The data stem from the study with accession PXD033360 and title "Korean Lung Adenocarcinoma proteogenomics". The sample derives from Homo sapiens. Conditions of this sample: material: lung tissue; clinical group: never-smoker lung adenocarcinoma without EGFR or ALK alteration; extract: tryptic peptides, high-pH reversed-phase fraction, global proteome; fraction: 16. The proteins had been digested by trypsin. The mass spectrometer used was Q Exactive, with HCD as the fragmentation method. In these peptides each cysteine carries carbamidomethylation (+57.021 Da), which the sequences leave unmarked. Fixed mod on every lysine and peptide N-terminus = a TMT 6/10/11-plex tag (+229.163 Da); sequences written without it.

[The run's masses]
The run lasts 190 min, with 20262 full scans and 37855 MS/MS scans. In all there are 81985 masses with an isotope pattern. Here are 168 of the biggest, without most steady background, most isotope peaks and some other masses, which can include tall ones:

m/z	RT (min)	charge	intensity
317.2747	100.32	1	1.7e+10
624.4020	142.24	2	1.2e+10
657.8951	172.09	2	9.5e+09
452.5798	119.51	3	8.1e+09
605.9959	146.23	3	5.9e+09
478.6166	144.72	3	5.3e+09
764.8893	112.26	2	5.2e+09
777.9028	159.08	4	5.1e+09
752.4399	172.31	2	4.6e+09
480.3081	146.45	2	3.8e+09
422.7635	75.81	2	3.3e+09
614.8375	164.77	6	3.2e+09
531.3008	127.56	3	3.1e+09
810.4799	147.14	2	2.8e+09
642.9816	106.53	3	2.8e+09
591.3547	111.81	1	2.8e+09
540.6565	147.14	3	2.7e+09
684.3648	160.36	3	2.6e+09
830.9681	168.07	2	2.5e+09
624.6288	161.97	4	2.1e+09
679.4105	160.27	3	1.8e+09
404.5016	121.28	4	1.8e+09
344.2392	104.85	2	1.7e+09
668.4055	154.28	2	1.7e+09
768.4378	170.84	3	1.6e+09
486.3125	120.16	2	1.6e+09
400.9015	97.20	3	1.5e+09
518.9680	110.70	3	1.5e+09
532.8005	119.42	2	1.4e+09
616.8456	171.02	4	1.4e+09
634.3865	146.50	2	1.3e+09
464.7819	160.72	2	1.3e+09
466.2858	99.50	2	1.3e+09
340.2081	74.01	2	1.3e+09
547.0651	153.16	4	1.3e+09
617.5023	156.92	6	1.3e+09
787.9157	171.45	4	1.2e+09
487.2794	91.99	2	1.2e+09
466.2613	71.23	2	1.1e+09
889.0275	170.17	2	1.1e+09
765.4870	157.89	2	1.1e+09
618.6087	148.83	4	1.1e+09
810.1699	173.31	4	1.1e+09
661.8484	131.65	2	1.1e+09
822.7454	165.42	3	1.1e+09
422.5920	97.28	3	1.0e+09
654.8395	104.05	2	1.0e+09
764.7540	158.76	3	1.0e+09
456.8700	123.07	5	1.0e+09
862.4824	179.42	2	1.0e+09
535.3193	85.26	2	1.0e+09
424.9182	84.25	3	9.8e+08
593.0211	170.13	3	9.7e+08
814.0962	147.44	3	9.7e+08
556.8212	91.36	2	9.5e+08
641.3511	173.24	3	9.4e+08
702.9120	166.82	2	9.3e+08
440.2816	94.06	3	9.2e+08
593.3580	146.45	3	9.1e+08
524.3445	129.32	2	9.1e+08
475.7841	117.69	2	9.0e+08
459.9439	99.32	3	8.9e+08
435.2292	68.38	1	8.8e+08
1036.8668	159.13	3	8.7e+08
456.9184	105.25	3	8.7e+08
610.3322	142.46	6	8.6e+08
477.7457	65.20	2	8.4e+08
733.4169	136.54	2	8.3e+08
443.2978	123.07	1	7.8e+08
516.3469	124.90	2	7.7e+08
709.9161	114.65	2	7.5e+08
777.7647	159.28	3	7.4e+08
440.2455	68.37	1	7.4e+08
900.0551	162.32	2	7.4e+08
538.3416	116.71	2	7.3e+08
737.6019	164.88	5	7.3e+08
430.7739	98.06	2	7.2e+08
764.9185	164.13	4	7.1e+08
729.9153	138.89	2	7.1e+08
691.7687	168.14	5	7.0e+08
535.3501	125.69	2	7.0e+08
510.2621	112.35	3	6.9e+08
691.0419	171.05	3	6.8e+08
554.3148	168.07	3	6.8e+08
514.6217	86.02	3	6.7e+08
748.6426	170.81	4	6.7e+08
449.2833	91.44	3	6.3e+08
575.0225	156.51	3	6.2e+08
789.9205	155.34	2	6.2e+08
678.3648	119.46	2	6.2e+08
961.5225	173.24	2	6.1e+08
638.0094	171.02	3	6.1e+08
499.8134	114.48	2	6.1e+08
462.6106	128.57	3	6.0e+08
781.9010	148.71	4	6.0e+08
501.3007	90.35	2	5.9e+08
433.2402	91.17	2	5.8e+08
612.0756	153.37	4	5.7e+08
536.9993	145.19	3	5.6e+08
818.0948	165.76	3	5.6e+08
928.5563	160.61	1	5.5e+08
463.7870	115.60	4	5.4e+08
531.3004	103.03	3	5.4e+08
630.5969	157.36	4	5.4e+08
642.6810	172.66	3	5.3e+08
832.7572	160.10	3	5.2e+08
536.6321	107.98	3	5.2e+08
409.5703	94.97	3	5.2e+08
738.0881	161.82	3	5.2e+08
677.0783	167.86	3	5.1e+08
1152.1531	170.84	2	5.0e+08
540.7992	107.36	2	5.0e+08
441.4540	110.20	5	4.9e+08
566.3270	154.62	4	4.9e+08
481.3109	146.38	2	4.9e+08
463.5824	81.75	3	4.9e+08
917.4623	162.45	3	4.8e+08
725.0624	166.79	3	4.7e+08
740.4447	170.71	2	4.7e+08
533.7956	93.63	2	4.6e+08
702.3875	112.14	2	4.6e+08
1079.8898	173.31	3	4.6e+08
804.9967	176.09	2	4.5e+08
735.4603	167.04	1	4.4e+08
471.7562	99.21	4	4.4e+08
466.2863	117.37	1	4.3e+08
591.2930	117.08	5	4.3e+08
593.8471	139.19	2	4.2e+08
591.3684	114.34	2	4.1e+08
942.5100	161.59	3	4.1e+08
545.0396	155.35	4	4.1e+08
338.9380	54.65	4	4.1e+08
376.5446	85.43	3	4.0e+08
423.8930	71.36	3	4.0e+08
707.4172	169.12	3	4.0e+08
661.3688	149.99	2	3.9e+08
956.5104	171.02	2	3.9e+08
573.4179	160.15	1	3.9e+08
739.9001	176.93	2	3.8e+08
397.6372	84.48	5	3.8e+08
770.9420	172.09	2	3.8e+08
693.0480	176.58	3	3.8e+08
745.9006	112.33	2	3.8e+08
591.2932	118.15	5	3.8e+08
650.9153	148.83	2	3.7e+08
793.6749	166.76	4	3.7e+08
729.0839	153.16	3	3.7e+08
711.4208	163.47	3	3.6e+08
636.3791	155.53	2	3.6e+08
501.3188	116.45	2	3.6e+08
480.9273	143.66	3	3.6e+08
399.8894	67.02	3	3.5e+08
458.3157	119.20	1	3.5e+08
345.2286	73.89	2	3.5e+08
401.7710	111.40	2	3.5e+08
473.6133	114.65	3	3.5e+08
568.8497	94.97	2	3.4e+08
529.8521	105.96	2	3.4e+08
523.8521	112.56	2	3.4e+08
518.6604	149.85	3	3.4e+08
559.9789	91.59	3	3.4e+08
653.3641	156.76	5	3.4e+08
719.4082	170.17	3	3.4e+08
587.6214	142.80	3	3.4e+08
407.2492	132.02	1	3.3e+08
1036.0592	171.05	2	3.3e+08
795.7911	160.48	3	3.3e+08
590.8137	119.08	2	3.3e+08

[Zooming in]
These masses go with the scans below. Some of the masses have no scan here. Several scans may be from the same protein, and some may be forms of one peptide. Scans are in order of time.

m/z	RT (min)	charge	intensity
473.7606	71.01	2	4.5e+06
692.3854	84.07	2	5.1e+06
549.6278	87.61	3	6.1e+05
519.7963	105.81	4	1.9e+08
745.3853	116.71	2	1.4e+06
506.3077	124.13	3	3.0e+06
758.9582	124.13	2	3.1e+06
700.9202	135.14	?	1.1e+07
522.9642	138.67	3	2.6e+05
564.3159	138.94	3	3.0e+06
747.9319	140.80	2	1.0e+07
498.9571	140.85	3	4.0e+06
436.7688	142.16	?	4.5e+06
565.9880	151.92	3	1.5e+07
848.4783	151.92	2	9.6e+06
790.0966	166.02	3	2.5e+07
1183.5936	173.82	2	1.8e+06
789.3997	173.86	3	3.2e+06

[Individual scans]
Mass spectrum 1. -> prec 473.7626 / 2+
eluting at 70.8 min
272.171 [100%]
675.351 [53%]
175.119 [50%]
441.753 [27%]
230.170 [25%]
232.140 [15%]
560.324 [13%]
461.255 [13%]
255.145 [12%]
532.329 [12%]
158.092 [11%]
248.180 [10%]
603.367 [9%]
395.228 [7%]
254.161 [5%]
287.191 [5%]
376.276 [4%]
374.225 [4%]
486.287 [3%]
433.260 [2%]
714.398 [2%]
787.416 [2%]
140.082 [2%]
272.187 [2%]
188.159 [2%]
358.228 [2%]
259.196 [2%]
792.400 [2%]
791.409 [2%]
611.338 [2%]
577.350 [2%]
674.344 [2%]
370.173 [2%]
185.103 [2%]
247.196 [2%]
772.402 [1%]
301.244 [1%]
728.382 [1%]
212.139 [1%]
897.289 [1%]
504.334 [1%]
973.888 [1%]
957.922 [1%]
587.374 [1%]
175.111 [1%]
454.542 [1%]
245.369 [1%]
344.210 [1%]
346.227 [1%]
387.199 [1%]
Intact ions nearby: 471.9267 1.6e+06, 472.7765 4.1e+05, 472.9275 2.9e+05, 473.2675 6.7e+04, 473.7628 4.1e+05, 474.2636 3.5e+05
What each peak is: y1 at 175.119, y2 at 272.171, y3 at 387.199, b1 at 287.191, b2 at 374.225, b3 at 461.255, b4 at 560.324, b5 at 675.351, b6 at 772.402, y1-NH3 at 158.092, y2-H2O at 254.161, y2-NH3 at 255.145, y3-NH3 at 370.173, a1 at 259.196, a2 at 346.227, a3 at 433.260, a4 at 532.329, whole tag at 230.170
Proposed peptides:
1. GSSVDPR | confident

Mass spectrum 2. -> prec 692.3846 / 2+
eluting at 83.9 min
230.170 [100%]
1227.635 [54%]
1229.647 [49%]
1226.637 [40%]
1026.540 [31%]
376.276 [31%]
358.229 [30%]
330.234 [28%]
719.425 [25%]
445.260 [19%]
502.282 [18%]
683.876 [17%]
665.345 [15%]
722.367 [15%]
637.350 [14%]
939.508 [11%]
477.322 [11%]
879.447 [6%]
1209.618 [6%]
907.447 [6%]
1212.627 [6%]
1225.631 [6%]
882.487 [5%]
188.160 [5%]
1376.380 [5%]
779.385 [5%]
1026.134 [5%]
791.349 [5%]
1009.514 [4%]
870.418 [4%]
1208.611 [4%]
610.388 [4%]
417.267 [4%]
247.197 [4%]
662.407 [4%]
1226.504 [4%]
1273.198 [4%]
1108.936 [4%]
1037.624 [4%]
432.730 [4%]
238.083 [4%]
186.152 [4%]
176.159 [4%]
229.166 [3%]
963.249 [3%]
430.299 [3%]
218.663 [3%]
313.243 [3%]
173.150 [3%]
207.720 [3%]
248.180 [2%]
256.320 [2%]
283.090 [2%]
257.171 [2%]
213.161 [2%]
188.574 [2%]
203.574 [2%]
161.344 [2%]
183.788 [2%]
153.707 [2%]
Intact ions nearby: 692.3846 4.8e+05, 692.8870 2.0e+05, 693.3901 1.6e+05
What each peak is: y1 at 376.276, y2 at 477.322, y4 at 662.407, y5 at 719.425, y6 at 882.487, y7 at 939.508, y8 at 1026.540, b1 at 358.229, b2 at 445.260, b3 at 502.282, b4 at 665.345, b5 at 722.367, b6 at 779.385, b7 at 907.447, y8-NH3 at 1009.514, a1 at 330.234, a2 at 417.267, a4 at 637.350, a7 at 879.447, p-NH3++ at 683.876, whole tag at 230.170
Proposed peptides:
1. QSGYGGQTK | confident

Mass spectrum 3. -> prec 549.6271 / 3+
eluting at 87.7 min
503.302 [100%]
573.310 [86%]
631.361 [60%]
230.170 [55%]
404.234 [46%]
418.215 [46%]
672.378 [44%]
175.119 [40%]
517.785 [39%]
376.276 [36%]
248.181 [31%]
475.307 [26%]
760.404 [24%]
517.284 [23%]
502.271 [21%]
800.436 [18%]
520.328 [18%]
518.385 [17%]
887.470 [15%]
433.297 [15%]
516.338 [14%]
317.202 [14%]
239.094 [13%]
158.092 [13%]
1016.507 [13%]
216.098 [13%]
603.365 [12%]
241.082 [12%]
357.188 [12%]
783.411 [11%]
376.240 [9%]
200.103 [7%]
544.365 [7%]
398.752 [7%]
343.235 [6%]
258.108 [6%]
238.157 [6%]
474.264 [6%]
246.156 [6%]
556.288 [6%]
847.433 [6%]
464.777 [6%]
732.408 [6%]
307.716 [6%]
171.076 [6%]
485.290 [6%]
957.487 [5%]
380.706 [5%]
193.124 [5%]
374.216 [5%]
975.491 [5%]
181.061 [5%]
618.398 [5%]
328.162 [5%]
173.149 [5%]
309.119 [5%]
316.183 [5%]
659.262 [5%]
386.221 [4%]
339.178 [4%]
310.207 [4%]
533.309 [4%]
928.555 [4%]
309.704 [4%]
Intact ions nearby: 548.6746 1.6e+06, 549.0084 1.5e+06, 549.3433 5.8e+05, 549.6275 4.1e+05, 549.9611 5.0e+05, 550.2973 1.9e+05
What each peak is: y1 at 175.119, y2 at 246.156, y3 at 374.216, y4 at 502.271, y5 at 573.310, y6 at 672.378, y7 at 800.436, y8 at 887.470, y9 at 1016.507, b1 at 317.202, b2 at 404.234, b3 at 503.302, b4 at 631.361, b5 at 760.404, b6 at 847.433, b7 at 975.491, y1-NH3 at 158.092, y3-NH3 at 357.188, y5-NH3 at 556.288, y7-NH3 at 783.411, b2-H2O at 386.221, b3-H2O at 485.290, b7-H2O at 957.487, a2 at 376.240, a3 at 475.307, a4 at 603.365, a5 at 732.408, internal AQ at 200.103, internal SQ at 216.098, internal QE at 258.108, internal AQQ at 328.162, whole tag at 230.170
Proposed peptides:
1. SSVQESQVAQQAR | confident

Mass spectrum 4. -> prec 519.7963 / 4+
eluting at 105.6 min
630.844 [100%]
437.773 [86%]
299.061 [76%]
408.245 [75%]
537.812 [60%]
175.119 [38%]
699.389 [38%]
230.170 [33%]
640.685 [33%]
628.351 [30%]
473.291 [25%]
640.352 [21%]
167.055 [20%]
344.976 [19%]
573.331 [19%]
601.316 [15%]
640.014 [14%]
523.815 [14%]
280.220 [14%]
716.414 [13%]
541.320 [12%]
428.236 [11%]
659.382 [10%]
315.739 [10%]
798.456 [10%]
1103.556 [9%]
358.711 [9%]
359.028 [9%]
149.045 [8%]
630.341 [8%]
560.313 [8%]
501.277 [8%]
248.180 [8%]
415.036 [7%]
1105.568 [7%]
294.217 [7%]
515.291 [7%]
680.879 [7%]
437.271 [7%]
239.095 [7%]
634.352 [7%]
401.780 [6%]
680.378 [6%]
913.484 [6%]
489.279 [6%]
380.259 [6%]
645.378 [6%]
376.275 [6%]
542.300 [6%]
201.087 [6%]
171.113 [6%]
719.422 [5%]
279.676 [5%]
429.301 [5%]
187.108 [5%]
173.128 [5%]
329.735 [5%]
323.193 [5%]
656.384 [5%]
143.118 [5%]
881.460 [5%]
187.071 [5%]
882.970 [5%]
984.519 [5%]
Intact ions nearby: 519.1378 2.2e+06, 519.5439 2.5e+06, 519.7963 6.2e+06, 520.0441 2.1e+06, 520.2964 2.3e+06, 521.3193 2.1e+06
What each peak is: y1 at 376.275, y10++ at 680.879, b4 at 645.378, b5 at 716.414, b2-NH3 at 428.236, b3-NH3 at 541.320, b4-NH3 at 628.351, b5-NH3 at 699.389, b6-NH3 at 798.456, p-H2O++++ at 515.291, whole tag at 230.170
Proposed peptides:
1. TNLSAVVAAQSNWEK | doubtful

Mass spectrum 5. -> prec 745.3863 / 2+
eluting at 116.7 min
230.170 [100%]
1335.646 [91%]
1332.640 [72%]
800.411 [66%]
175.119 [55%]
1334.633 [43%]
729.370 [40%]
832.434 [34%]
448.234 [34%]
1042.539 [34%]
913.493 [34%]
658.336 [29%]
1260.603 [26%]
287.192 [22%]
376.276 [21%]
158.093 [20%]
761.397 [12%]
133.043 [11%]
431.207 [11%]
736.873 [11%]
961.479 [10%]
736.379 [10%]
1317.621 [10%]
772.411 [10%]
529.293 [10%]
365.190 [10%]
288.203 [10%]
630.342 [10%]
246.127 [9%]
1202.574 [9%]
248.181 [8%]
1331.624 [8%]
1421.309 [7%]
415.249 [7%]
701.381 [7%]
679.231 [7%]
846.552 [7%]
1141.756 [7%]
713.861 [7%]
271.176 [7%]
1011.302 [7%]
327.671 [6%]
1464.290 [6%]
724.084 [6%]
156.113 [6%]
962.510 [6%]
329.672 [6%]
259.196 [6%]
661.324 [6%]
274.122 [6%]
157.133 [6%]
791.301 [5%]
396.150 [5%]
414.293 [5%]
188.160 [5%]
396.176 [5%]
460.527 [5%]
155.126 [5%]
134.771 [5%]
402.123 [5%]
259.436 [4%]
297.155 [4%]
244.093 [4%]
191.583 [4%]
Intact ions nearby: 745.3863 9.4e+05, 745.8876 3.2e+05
What each peak is: y1 at 175.119, y2 at 288.203, y3 at 448.234, y6 at 761.397, y7 at 832.434, y8 at 961.479, b1 at 287.192, b2 at 415.249, b3 at 529.293, b4 at 658.336, b5 at 729.370, b6 at 800.411, b7 at 913.493, b8 at 1042.539, b9 at 1202.574, y1-NH3 at 158.093, y2-NH3 at 271.176, y3-NH3 at 431.207, a1 at 259.196, a4 at 630.342, a5 at 701.381, a6 at 772.411, p-H2O++ at 736.379, p-NH3++ at 736.873, internal NE at 244.093, internal CL-CO at 246.127, internal CL at 274.122, imm. C(cam) at 133.043, whole tag at 230.170
Proposed peptides:
1. GQNEAALECLR | confident

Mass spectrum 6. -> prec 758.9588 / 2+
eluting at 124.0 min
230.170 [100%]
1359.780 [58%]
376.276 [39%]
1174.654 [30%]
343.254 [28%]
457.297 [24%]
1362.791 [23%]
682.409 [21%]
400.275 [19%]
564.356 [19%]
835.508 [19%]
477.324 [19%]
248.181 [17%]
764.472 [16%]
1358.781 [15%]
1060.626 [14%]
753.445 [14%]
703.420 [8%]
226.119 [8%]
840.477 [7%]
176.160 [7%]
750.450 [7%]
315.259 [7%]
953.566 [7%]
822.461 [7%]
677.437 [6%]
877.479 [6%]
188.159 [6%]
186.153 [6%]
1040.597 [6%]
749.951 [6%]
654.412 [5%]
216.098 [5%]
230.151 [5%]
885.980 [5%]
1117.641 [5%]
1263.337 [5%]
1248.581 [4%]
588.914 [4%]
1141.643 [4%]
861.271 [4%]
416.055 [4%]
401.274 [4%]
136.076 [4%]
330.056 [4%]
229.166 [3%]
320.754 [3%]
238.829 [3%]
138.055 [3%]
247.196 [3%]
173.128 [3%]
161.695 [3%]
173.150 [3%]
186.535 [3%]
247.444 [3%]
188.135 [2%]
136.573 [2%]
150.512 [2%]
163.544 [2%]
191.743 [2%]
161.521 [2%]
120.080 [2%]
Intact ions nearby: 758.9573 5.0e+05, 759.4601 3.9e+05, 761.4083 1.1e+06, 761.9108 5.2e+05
What each peak is: y1 at 376.276, y2 at 477.324, y3 at 564.356, y4 at 677.437, y5 at 764.472, y6 at 835.508, y8 at 1060.626, y9 at 1117.641, y10 at 1174.654, b1 at 343.254, b2 at 400.275, b3 at 457.297, b5 at 682.409, b6 at 753.445, b7 at 840.477, b8 at 953.566, b9 at 1040.597, b10 at 1141.643, b7-H2O at 822.461, a1 at 315.259, a5 at 654.412, p-H2O++ at 749.951, p-NH3++ at 750.450, internal PQ at 226.119, whole tag at 230.170
Proposed peptides:
1. LGGPQASLSTK | confident

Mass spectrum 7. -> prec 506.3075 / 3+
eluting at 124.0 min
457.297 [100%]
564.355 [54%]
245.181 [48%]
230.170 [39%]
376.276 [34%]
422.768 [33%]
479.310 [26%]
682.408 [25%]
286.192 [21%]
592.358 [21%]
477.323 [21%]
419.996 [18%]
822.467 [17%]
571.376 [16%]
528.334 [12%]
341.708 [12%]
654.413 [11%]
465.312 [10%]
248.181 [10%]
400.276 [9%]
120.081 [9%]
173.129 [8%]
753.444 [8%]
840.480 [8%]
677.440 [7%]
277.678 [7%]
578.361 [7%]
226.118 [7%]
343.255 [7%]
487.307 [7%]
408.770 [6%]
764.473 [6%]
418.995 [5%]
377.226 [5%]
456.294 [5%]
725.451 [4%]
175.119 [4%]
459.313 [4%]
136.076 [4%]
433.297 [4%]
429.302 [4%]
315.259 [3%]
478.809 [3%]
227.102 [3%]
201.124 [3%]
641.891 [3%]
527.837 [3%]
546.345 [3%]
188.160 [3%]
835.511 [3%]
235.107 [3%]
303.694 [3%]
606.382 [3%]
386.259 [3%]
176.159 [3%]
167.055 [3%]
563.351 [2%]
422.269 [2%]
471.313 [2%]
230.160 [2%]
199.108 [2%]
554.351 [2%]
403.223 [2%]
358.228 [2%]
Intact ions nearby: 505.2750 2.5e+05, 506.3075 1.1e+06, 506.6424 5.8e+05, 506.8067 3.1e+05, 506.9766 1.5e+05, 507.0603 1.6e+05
The same neutral mass as scan 6, at another charge and at about the same time. Recurring here: scan 6's b6, b7, y1, y2, y3, y4, y5 and y6.
What each peak is: y1 at 376.276, y2 at 477.323, y3 at 564.355, y4 at 677.440, y5 at 764.473, y6 at 835.511, b1 at 343.255, b2 at 400.276, b3 at 457.297, b4 at 554.351, b5 at 682.408, b6 at 753.444, b7 at 840.480, y2-H2O at 459.313, y2-H2O++ at 230.160, y3-H2O at 546.345, b7-H2O at 822.467, a1 at 315.259, a3 at 429.302, a5 at 654.413, a6 at 725.451, internal SL-CO at 173.129, internal SL at 201.124, internal PQ at 226.118, whole tag at 230.170
Proposed peptides:
1. LGGPQASLSTK | confident

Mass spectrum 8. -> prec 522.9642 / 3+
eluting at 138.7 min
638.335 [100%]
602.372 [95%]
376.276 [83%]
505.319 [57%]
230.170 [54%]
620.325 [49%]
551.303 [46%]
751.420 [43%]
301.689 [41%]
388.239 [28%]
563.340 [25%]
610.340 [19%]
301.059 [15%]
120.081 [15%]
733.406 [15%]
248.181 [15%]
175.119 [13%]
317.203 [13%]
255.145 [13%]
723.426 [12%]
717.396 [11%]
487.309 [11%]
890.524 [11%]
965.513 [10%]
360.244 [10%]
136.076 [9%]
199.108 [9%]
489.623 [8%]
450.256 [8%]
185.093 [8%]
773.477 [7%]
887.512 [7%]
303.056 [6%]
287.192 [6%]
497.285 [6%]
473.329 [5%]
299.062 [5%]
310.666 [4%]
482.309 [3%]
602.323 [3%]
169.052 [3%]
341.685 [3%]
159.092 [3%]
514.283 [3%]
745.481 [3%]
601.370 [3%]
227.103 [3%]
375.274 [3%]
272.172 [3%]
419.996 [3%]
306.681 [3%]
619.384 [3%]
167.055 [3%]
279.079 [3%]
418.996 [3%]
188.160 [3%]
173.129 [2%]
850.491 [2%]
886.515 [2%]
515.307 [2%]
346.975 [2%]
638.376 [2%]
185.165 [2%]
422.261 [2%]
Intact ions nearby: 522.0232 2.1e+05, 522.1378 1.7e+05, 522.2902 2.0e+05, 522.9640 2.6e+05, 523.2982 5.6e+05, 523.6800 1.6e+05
What each peak is: y1 at 376.276, y2 at 505.319, y3 at 602.372, y3++ at 301.689, y4 at 717.396, b1 at 317.203, b2 at 388.239, b3 at 551.303, b4 at 638.335, b5 at 751.420, b6 at 850.491, b7 at 965.513, y2-H2O at 487.309, b4-H2O at 620.325, b5-H2O at 733.406, a2 at 360.244, a4 at 610.340, a5 at 723.426, internal PE-CO at 199.108, internal PE at 227.103, imm. Y at 136.076, whole tag at 230.170
Proposed peptides:
1. SAYSLVDPEK | confident

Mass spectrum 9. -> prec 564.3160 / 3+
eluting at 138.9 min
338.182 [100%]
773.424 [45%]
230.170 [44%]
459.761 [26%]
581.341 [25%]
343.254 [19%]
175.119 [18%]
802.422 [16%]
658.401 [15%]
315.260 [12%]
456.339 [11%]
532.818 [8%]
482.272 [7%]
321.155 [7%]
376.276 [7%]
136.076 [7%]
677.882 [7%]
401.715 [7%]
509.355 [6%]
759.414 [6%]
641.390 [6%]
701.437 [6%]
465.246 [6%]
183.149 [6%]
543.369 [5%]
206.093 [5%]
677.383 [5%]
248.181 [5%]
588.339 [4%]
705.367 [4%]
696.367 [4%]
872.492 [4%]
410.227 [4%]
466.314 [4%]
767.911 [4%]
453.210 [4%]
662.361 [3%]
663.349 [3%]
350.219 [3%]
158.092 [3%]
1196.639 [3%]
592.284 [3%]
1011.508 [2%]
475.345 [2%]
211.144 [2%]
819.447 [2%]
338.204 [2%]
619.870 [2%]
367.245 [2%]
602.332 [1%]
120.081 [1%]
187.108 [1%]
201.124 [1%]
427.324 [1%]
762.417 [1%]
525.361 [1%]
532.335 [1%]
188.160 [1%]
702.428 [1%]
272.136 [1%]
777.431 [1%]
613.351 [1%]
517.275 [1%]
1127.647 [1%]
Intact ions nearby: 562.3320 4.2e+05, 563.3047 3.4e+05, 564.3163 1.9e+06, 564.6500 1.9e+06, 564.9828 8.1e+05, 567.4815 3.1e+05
What each peak is: y1 at 175.119, y2 at 338.182, y3 at 453.210, y6 at 819.447, y6++ at 410.227, y7++ at 459.761, y8++ at 517.275, b1 at 343.254, b2 at 456.339, b3 at 543.369, b4 at 658.401, b5 at 773.424, b6 at 872.492, b9++ at 619.870, b10++ at 677.383, y1-NH3 at 158.092, y2-NH3 at 321.155, y4-NH3 at 592.284, y5-NH3 at 705.367, y6-NH3 at 802.422, y6-NH3++ at 401.715, b3-H2O at 525.361, a1 at 315.260, internal PI-CO at 183.149, internal LS at 201.124, internal PI at 211.144, internal RD at 272.136, internal PIR at 367.245, internal VPIR at 466.314, internal PIRD at 482.272, imm. Y at 136.076, whole tag at 230.170, b10++ 13C at 677.882
Proposed peptides:
1. ILSDDVPIRDYR | confident

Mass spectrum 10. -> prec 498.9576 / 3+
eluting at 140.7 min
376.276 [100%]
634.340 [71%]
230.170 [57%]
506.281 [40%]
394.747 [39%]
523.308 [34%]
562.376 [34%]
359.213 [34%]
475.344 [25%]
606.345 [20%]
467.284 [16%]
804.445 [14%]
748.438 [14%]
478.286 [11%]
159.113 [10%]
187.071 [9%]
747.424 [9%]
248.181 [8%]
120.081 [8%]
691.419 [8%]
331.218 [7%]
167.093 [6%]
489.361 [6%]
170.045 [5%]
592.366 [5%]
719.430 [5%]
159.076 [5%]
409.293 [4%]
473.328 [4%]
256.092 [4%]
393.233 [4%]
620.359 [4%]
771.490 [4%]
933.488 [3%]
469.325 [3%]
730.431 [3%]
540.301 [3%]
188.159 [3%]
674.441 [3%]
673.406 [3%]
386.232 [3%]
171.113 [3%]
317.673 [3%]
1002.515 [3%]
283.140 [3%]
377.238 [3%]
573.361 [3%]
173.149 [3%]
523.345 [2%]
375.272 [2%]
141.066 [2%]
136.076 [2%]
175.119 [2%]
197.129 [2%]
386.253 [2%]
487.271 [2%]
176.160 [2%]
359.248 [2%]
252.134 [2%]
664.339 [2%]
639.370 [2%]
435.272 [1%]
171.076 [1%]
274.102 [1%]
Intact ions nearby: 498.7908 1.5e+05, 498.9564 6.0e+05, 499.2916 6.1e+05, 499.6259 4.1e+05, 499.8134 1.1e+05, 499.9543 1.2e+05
What each peak is: y1 at 376.276, y2 at 475.344, y3 at 562.376, y4 at 691.419, y5 at 748.438, b1 at 359.213, b2 at 506.281, b3 at 634.340, b4 at 747.424, b5 at 804.445, b6 at 933.488, y1-NH3 at 359.248, y4-H2O at 673.406, y5-H2O at 730.431, b7-H2O at 1002.515, a1 at 331.218, a2 at 478.286, a3 at 606.345, a4 at 719.430, internal GE-CO at 159.076, internal LG at 171.113, internal GE at 187.071, internal GES-H2O at 256.092, internal GES at 274.102, imm. F at 120.081, whole tag at 230.170
Proposed peptides:
1. EFQLGESVK | confident

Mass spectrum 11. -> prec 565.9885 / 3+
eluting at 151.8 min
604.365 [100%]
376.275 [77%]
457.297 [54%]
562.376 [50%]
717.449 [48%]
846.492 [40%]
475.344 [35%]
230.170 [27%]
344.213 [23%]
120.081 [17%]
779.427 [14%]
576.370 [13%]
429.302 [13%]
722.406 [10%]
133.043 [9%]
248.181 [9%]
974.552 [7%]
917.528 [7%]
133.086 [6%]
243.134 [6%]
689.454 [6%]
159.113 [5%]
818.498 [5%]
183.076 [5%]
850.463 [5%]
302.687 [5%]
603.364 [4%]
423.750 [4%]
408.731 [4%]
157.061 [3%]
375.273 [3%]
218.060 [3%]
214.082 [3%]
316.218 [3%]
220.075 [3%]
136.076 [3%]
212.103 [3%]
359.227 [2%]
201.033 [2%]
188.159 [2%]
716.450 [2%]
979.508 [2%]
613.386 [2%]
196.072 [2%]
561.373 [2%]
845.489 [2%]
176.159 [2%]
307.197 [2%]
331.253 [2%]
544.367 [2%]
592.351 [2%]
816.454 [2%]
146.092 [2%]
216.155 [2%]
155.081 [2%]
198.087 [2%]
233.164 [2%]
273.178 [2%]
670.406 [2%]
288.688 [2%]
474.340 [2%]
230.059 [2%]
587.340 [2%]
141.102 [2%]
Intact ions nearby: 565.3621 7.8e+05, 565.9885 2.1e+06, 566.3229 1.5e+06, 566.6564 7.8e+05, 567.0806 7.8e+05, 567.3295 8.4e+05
What each peak is: y1 at 376.275, y2 at 475.344, y3 at 562.376, y4 at 722.406, y5 at 779.427, y6 at 850.463, y7 at 979.508, b1 at 344.213, b2 at 457.297, b3 at 604.365, b4 at 717.449, b5 at 846.492, b6 at 917.528, b7 at 974.552, y3-H2O at 544.367, y3-NH3++ at 273.178, b3-NH3 at 587.340, a1 at 316.218, a2 at 429.302, a3 at 576.370, a4 at 689.454, a5 at 818.498, internal GC at 218.060, internal IE at 243.134, imm. F at 120.081, imm. C(cam) at 133.043, whole tag at 230.170
Proposed peptides:
1. NLFIEAGCSVK | confident

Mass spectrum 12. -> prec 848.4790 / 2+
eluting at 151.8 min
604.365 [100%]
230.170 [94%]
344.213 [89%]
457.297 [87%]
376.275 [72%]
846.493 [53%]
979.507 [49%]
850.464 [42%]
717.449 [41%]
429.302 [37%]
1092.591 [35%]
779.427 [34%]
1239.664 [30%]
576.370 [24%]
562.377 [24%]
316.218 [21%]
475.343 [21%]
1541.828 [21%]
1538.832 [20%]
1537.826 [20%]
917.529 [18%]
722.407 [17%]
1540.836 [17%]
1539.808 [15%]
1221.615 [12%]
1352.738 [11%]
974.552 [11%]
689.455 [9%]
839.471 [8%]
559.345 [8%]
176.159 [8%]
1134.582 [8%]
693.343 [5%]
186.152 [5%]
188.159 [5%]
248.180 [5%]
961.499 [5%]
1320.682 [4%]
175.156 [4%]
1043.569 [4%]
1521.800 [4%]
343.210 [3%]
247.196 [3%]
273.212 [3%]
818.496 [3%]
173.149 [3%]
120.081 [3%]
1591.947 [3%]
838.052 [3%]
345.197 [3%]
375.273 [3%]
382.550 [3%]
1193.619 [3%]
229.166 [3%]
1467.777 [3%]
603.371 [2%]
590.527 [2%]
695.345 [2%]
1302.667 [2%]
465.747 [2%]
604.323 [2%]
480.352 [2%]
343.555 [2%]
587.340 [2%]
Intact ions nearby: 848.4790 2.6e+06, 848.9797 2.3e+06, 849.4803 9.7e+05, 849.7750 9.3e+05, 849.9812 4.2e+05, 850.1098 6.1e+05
The same neutral mass as scan 11, in a different charge state and at about the same time. Shared peaks include scan 11's b7, y1, y2, y3, y4, y5, y6 and y7.
What each peak is: y1 at 376.275, y2 at 475.343, y3 at 562.377, y4 at 722.407, y5 at 779.427, y6 at 850.464, y7 at 979.507, y8 at 1092.591, y9 at 1239.664, y10 at 1352.738, b1 at 344.213, b2 at 457.297, b3 at 604.365, b4 at 717.449, b5 at 846.493, b6 at 917.529, b7 at 974.552, b8 at 1134.582, b9 at 1221.615, b10 at 1320.682, y7-H2O at 961.499, b3-NH3 at 587.340, b10-H2O at 1302.667, a1 at 316.218, a2 at 429.302, a3 at 576.370, a4 at 689.455, a5 at 818.496, a9 at 1193.619, p-H2O++ at 839.471, imm. F at 120.081, whole tag at 230.170
Proposed peptides:
1. NLFIEAGCSVK | confident

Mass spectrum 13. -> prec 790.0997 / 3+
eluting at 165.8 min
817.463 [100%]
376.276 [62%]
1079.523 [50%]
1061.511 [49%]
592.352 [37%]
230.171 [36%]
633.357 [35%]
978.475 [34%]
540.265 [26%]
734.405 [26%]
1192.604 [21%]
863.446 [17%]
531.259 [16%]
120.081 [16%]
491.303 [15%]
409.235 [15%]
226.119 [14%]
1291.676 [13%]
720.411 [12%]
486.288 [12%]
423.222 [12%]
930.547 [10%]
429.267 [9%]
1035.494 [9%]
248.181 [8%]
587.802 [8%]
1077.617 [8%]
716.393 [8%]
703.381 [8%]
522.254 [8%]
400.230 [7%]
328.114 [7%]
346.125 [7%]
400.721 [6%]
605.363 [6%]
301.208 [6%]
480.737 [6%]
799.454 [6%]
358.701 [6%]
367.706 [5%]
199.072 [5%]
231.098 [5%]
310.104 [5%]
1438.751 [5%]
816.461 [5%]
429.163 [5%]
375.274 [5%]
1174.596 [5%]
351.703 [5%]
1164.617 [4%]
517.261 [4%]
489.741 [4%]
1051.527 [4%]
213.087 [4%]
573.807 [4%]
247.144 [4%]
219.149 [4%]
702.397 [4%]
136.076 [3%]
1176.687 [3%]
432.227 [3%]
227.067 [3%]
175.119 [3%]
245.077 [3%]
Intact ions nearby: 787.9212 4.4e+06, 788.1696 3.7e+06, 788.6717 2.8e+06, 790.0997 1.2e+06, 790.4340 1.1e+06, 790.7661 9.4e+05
What each peak is: y1 at 376.276, y2 at 491.303, y3 at 592.352, y4 at 720.411, y5 at 817.463, y5++ at 409.235, y6 at 930.547, y7 at 1077.617, y8 at 1176.687, b1 at 301.208, b2 at 429.267, b3 at 486.288, b4 at 633.357, b5 at 734.405, b6 at 863.446, b7 at 978.475, b8 at 1079.523, b9 at 1192.604, b10 at 1291.676, b11 at 1438.751, y4-H2O at 702.397, y4-NH3 at 703.381, y4-H2O++ at 351.703, y5-H2O at 799.454, y5-H2O++ at 400.230, y5-NH3++ at 400.721, b5-H2O at 716.393, b8-H2O at 1061.511, b9-H2O at 1174.596, a4 at 605.363, a8 at 1051.527, a9 at 1164.617, internal TE-H2O at 213.087, internal VF-CO at 219.149, internal PQ at 226.119, internal ED-H2O at 227.067, internal TE at 231.098, internal ED at 245.077, internal VF at 247.144, internal TED-H2O at 328.114, internal TED at 346.125, imm. F at 120.081, whole tag at 230.171
Proposed peptides:
1. AQGFTEDTIVFLPQTDK | confident

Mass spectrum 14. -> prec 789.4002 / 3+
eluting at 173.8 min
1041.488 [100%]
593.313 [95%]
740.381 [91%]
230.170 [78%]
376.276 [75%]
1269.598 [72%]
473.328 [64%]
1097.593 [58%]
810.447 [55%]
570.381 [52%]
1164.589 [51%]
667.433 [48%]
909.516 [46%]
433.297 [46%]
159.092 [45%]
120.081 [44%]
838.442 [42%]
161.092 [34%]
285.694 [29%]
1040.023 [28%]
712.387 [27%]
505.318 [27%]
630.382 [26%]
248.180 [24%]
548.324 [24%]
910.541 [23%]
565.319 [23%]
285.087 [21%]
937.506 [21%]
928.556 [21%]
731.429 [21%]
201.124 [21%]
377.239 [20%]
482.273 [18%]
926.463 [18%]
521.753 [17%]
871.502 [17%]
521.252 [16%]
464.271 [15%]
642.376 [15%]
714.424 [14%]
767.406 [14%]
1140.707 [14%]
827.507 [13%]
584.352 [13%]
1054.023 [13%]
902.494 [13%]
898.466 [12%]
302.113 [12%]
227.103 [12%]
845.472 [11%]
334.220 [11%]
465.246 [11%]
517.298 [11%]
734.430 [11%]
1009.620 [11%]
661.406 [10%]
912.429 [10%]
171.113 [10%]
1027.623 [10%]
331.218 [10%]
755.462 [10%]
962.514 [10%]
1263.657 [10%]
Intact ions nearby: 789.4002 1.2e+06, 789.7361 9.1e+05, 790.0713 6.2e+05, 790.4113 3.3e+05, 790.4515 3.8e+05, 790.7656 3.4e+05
What each peak is: y2 at 161.092, y9 at 871.502, y11 at 1097.593, b1 at 377.239, b2 at 464.271, b3 at 593.313, b4 at 740.381, b5 at 926.463, b6 at 1041.488, b8 at 1269.598, b16++ at 1054.023, a3 at 565.319, a4 at 712.387, a5 at 898.466, internal PEVR at 482.273, imm. F at 120.081, imm. W at 159.092, whole tag at 230.170
Proposed peptides:
1. FSEFWDLDPEVRPTSAVAA | confident

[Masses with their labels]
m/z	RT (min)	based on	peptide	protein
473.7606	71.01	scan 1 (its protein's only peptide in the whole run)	GSSVDPR	FBXO22 (rests on one peptide)
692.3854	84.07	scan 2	QSGYGGQTK	RPL36AL (or a close relative)
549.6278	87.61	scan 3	SSVQESQVAQQAR	APOC3
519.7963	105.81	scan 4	TNLSAVVAAQSNWEK (only a guess)	SRP72, if the peptide is right
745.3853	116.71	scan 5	GQNEAALECLR	IFIT2
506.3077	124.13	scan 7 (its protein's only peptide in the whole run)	LGGPQASLSTK	DECR2 (rests on one peptide)
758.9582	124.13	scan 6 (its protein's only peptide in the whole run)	LGGPQASLSTK	DECR2 (rests on one peptide)
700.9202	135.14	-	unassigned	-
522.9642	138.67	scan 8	SAYSLVDPEK	SRP72
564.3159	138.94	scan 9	ILSDDVPIRDYR	RAD23A
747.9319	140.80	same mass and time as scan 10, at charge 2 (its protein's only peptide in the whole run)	EFQLGESVK	GNA13 (or a close relative) (rests on one peptide)
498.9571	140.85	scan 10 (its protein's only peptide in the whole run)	EFQLGESVK	GNA13 (or a close relative) (rests on one peptide)
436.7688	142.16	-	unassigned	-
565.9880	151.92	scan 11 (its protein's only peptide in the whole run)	NLFIEAGCSVK	PTBP3 (rests on one peptide)
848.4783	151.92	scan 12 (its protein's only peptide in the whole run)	NLFIEAGCSVK	PTBP3 (rests on one peptide)
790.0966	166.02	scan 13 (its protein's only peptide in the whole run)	AQGFTEDTIVFLPQTDK	PTGDS (rests on one peptide)
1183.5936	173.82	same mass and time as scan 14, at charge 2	FSEFWDLDPEVRPTSAVAA	APOC3
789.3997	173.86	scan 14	FSEFWDLDPEVRPTSAVAA	APOC3

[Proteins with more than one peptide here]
- Scans 3 and 14: 2 peptides of Apolipoprotein C-III (APOC3, P02656). These scans cover residues 48-60 and 81-99 of its 99 residues.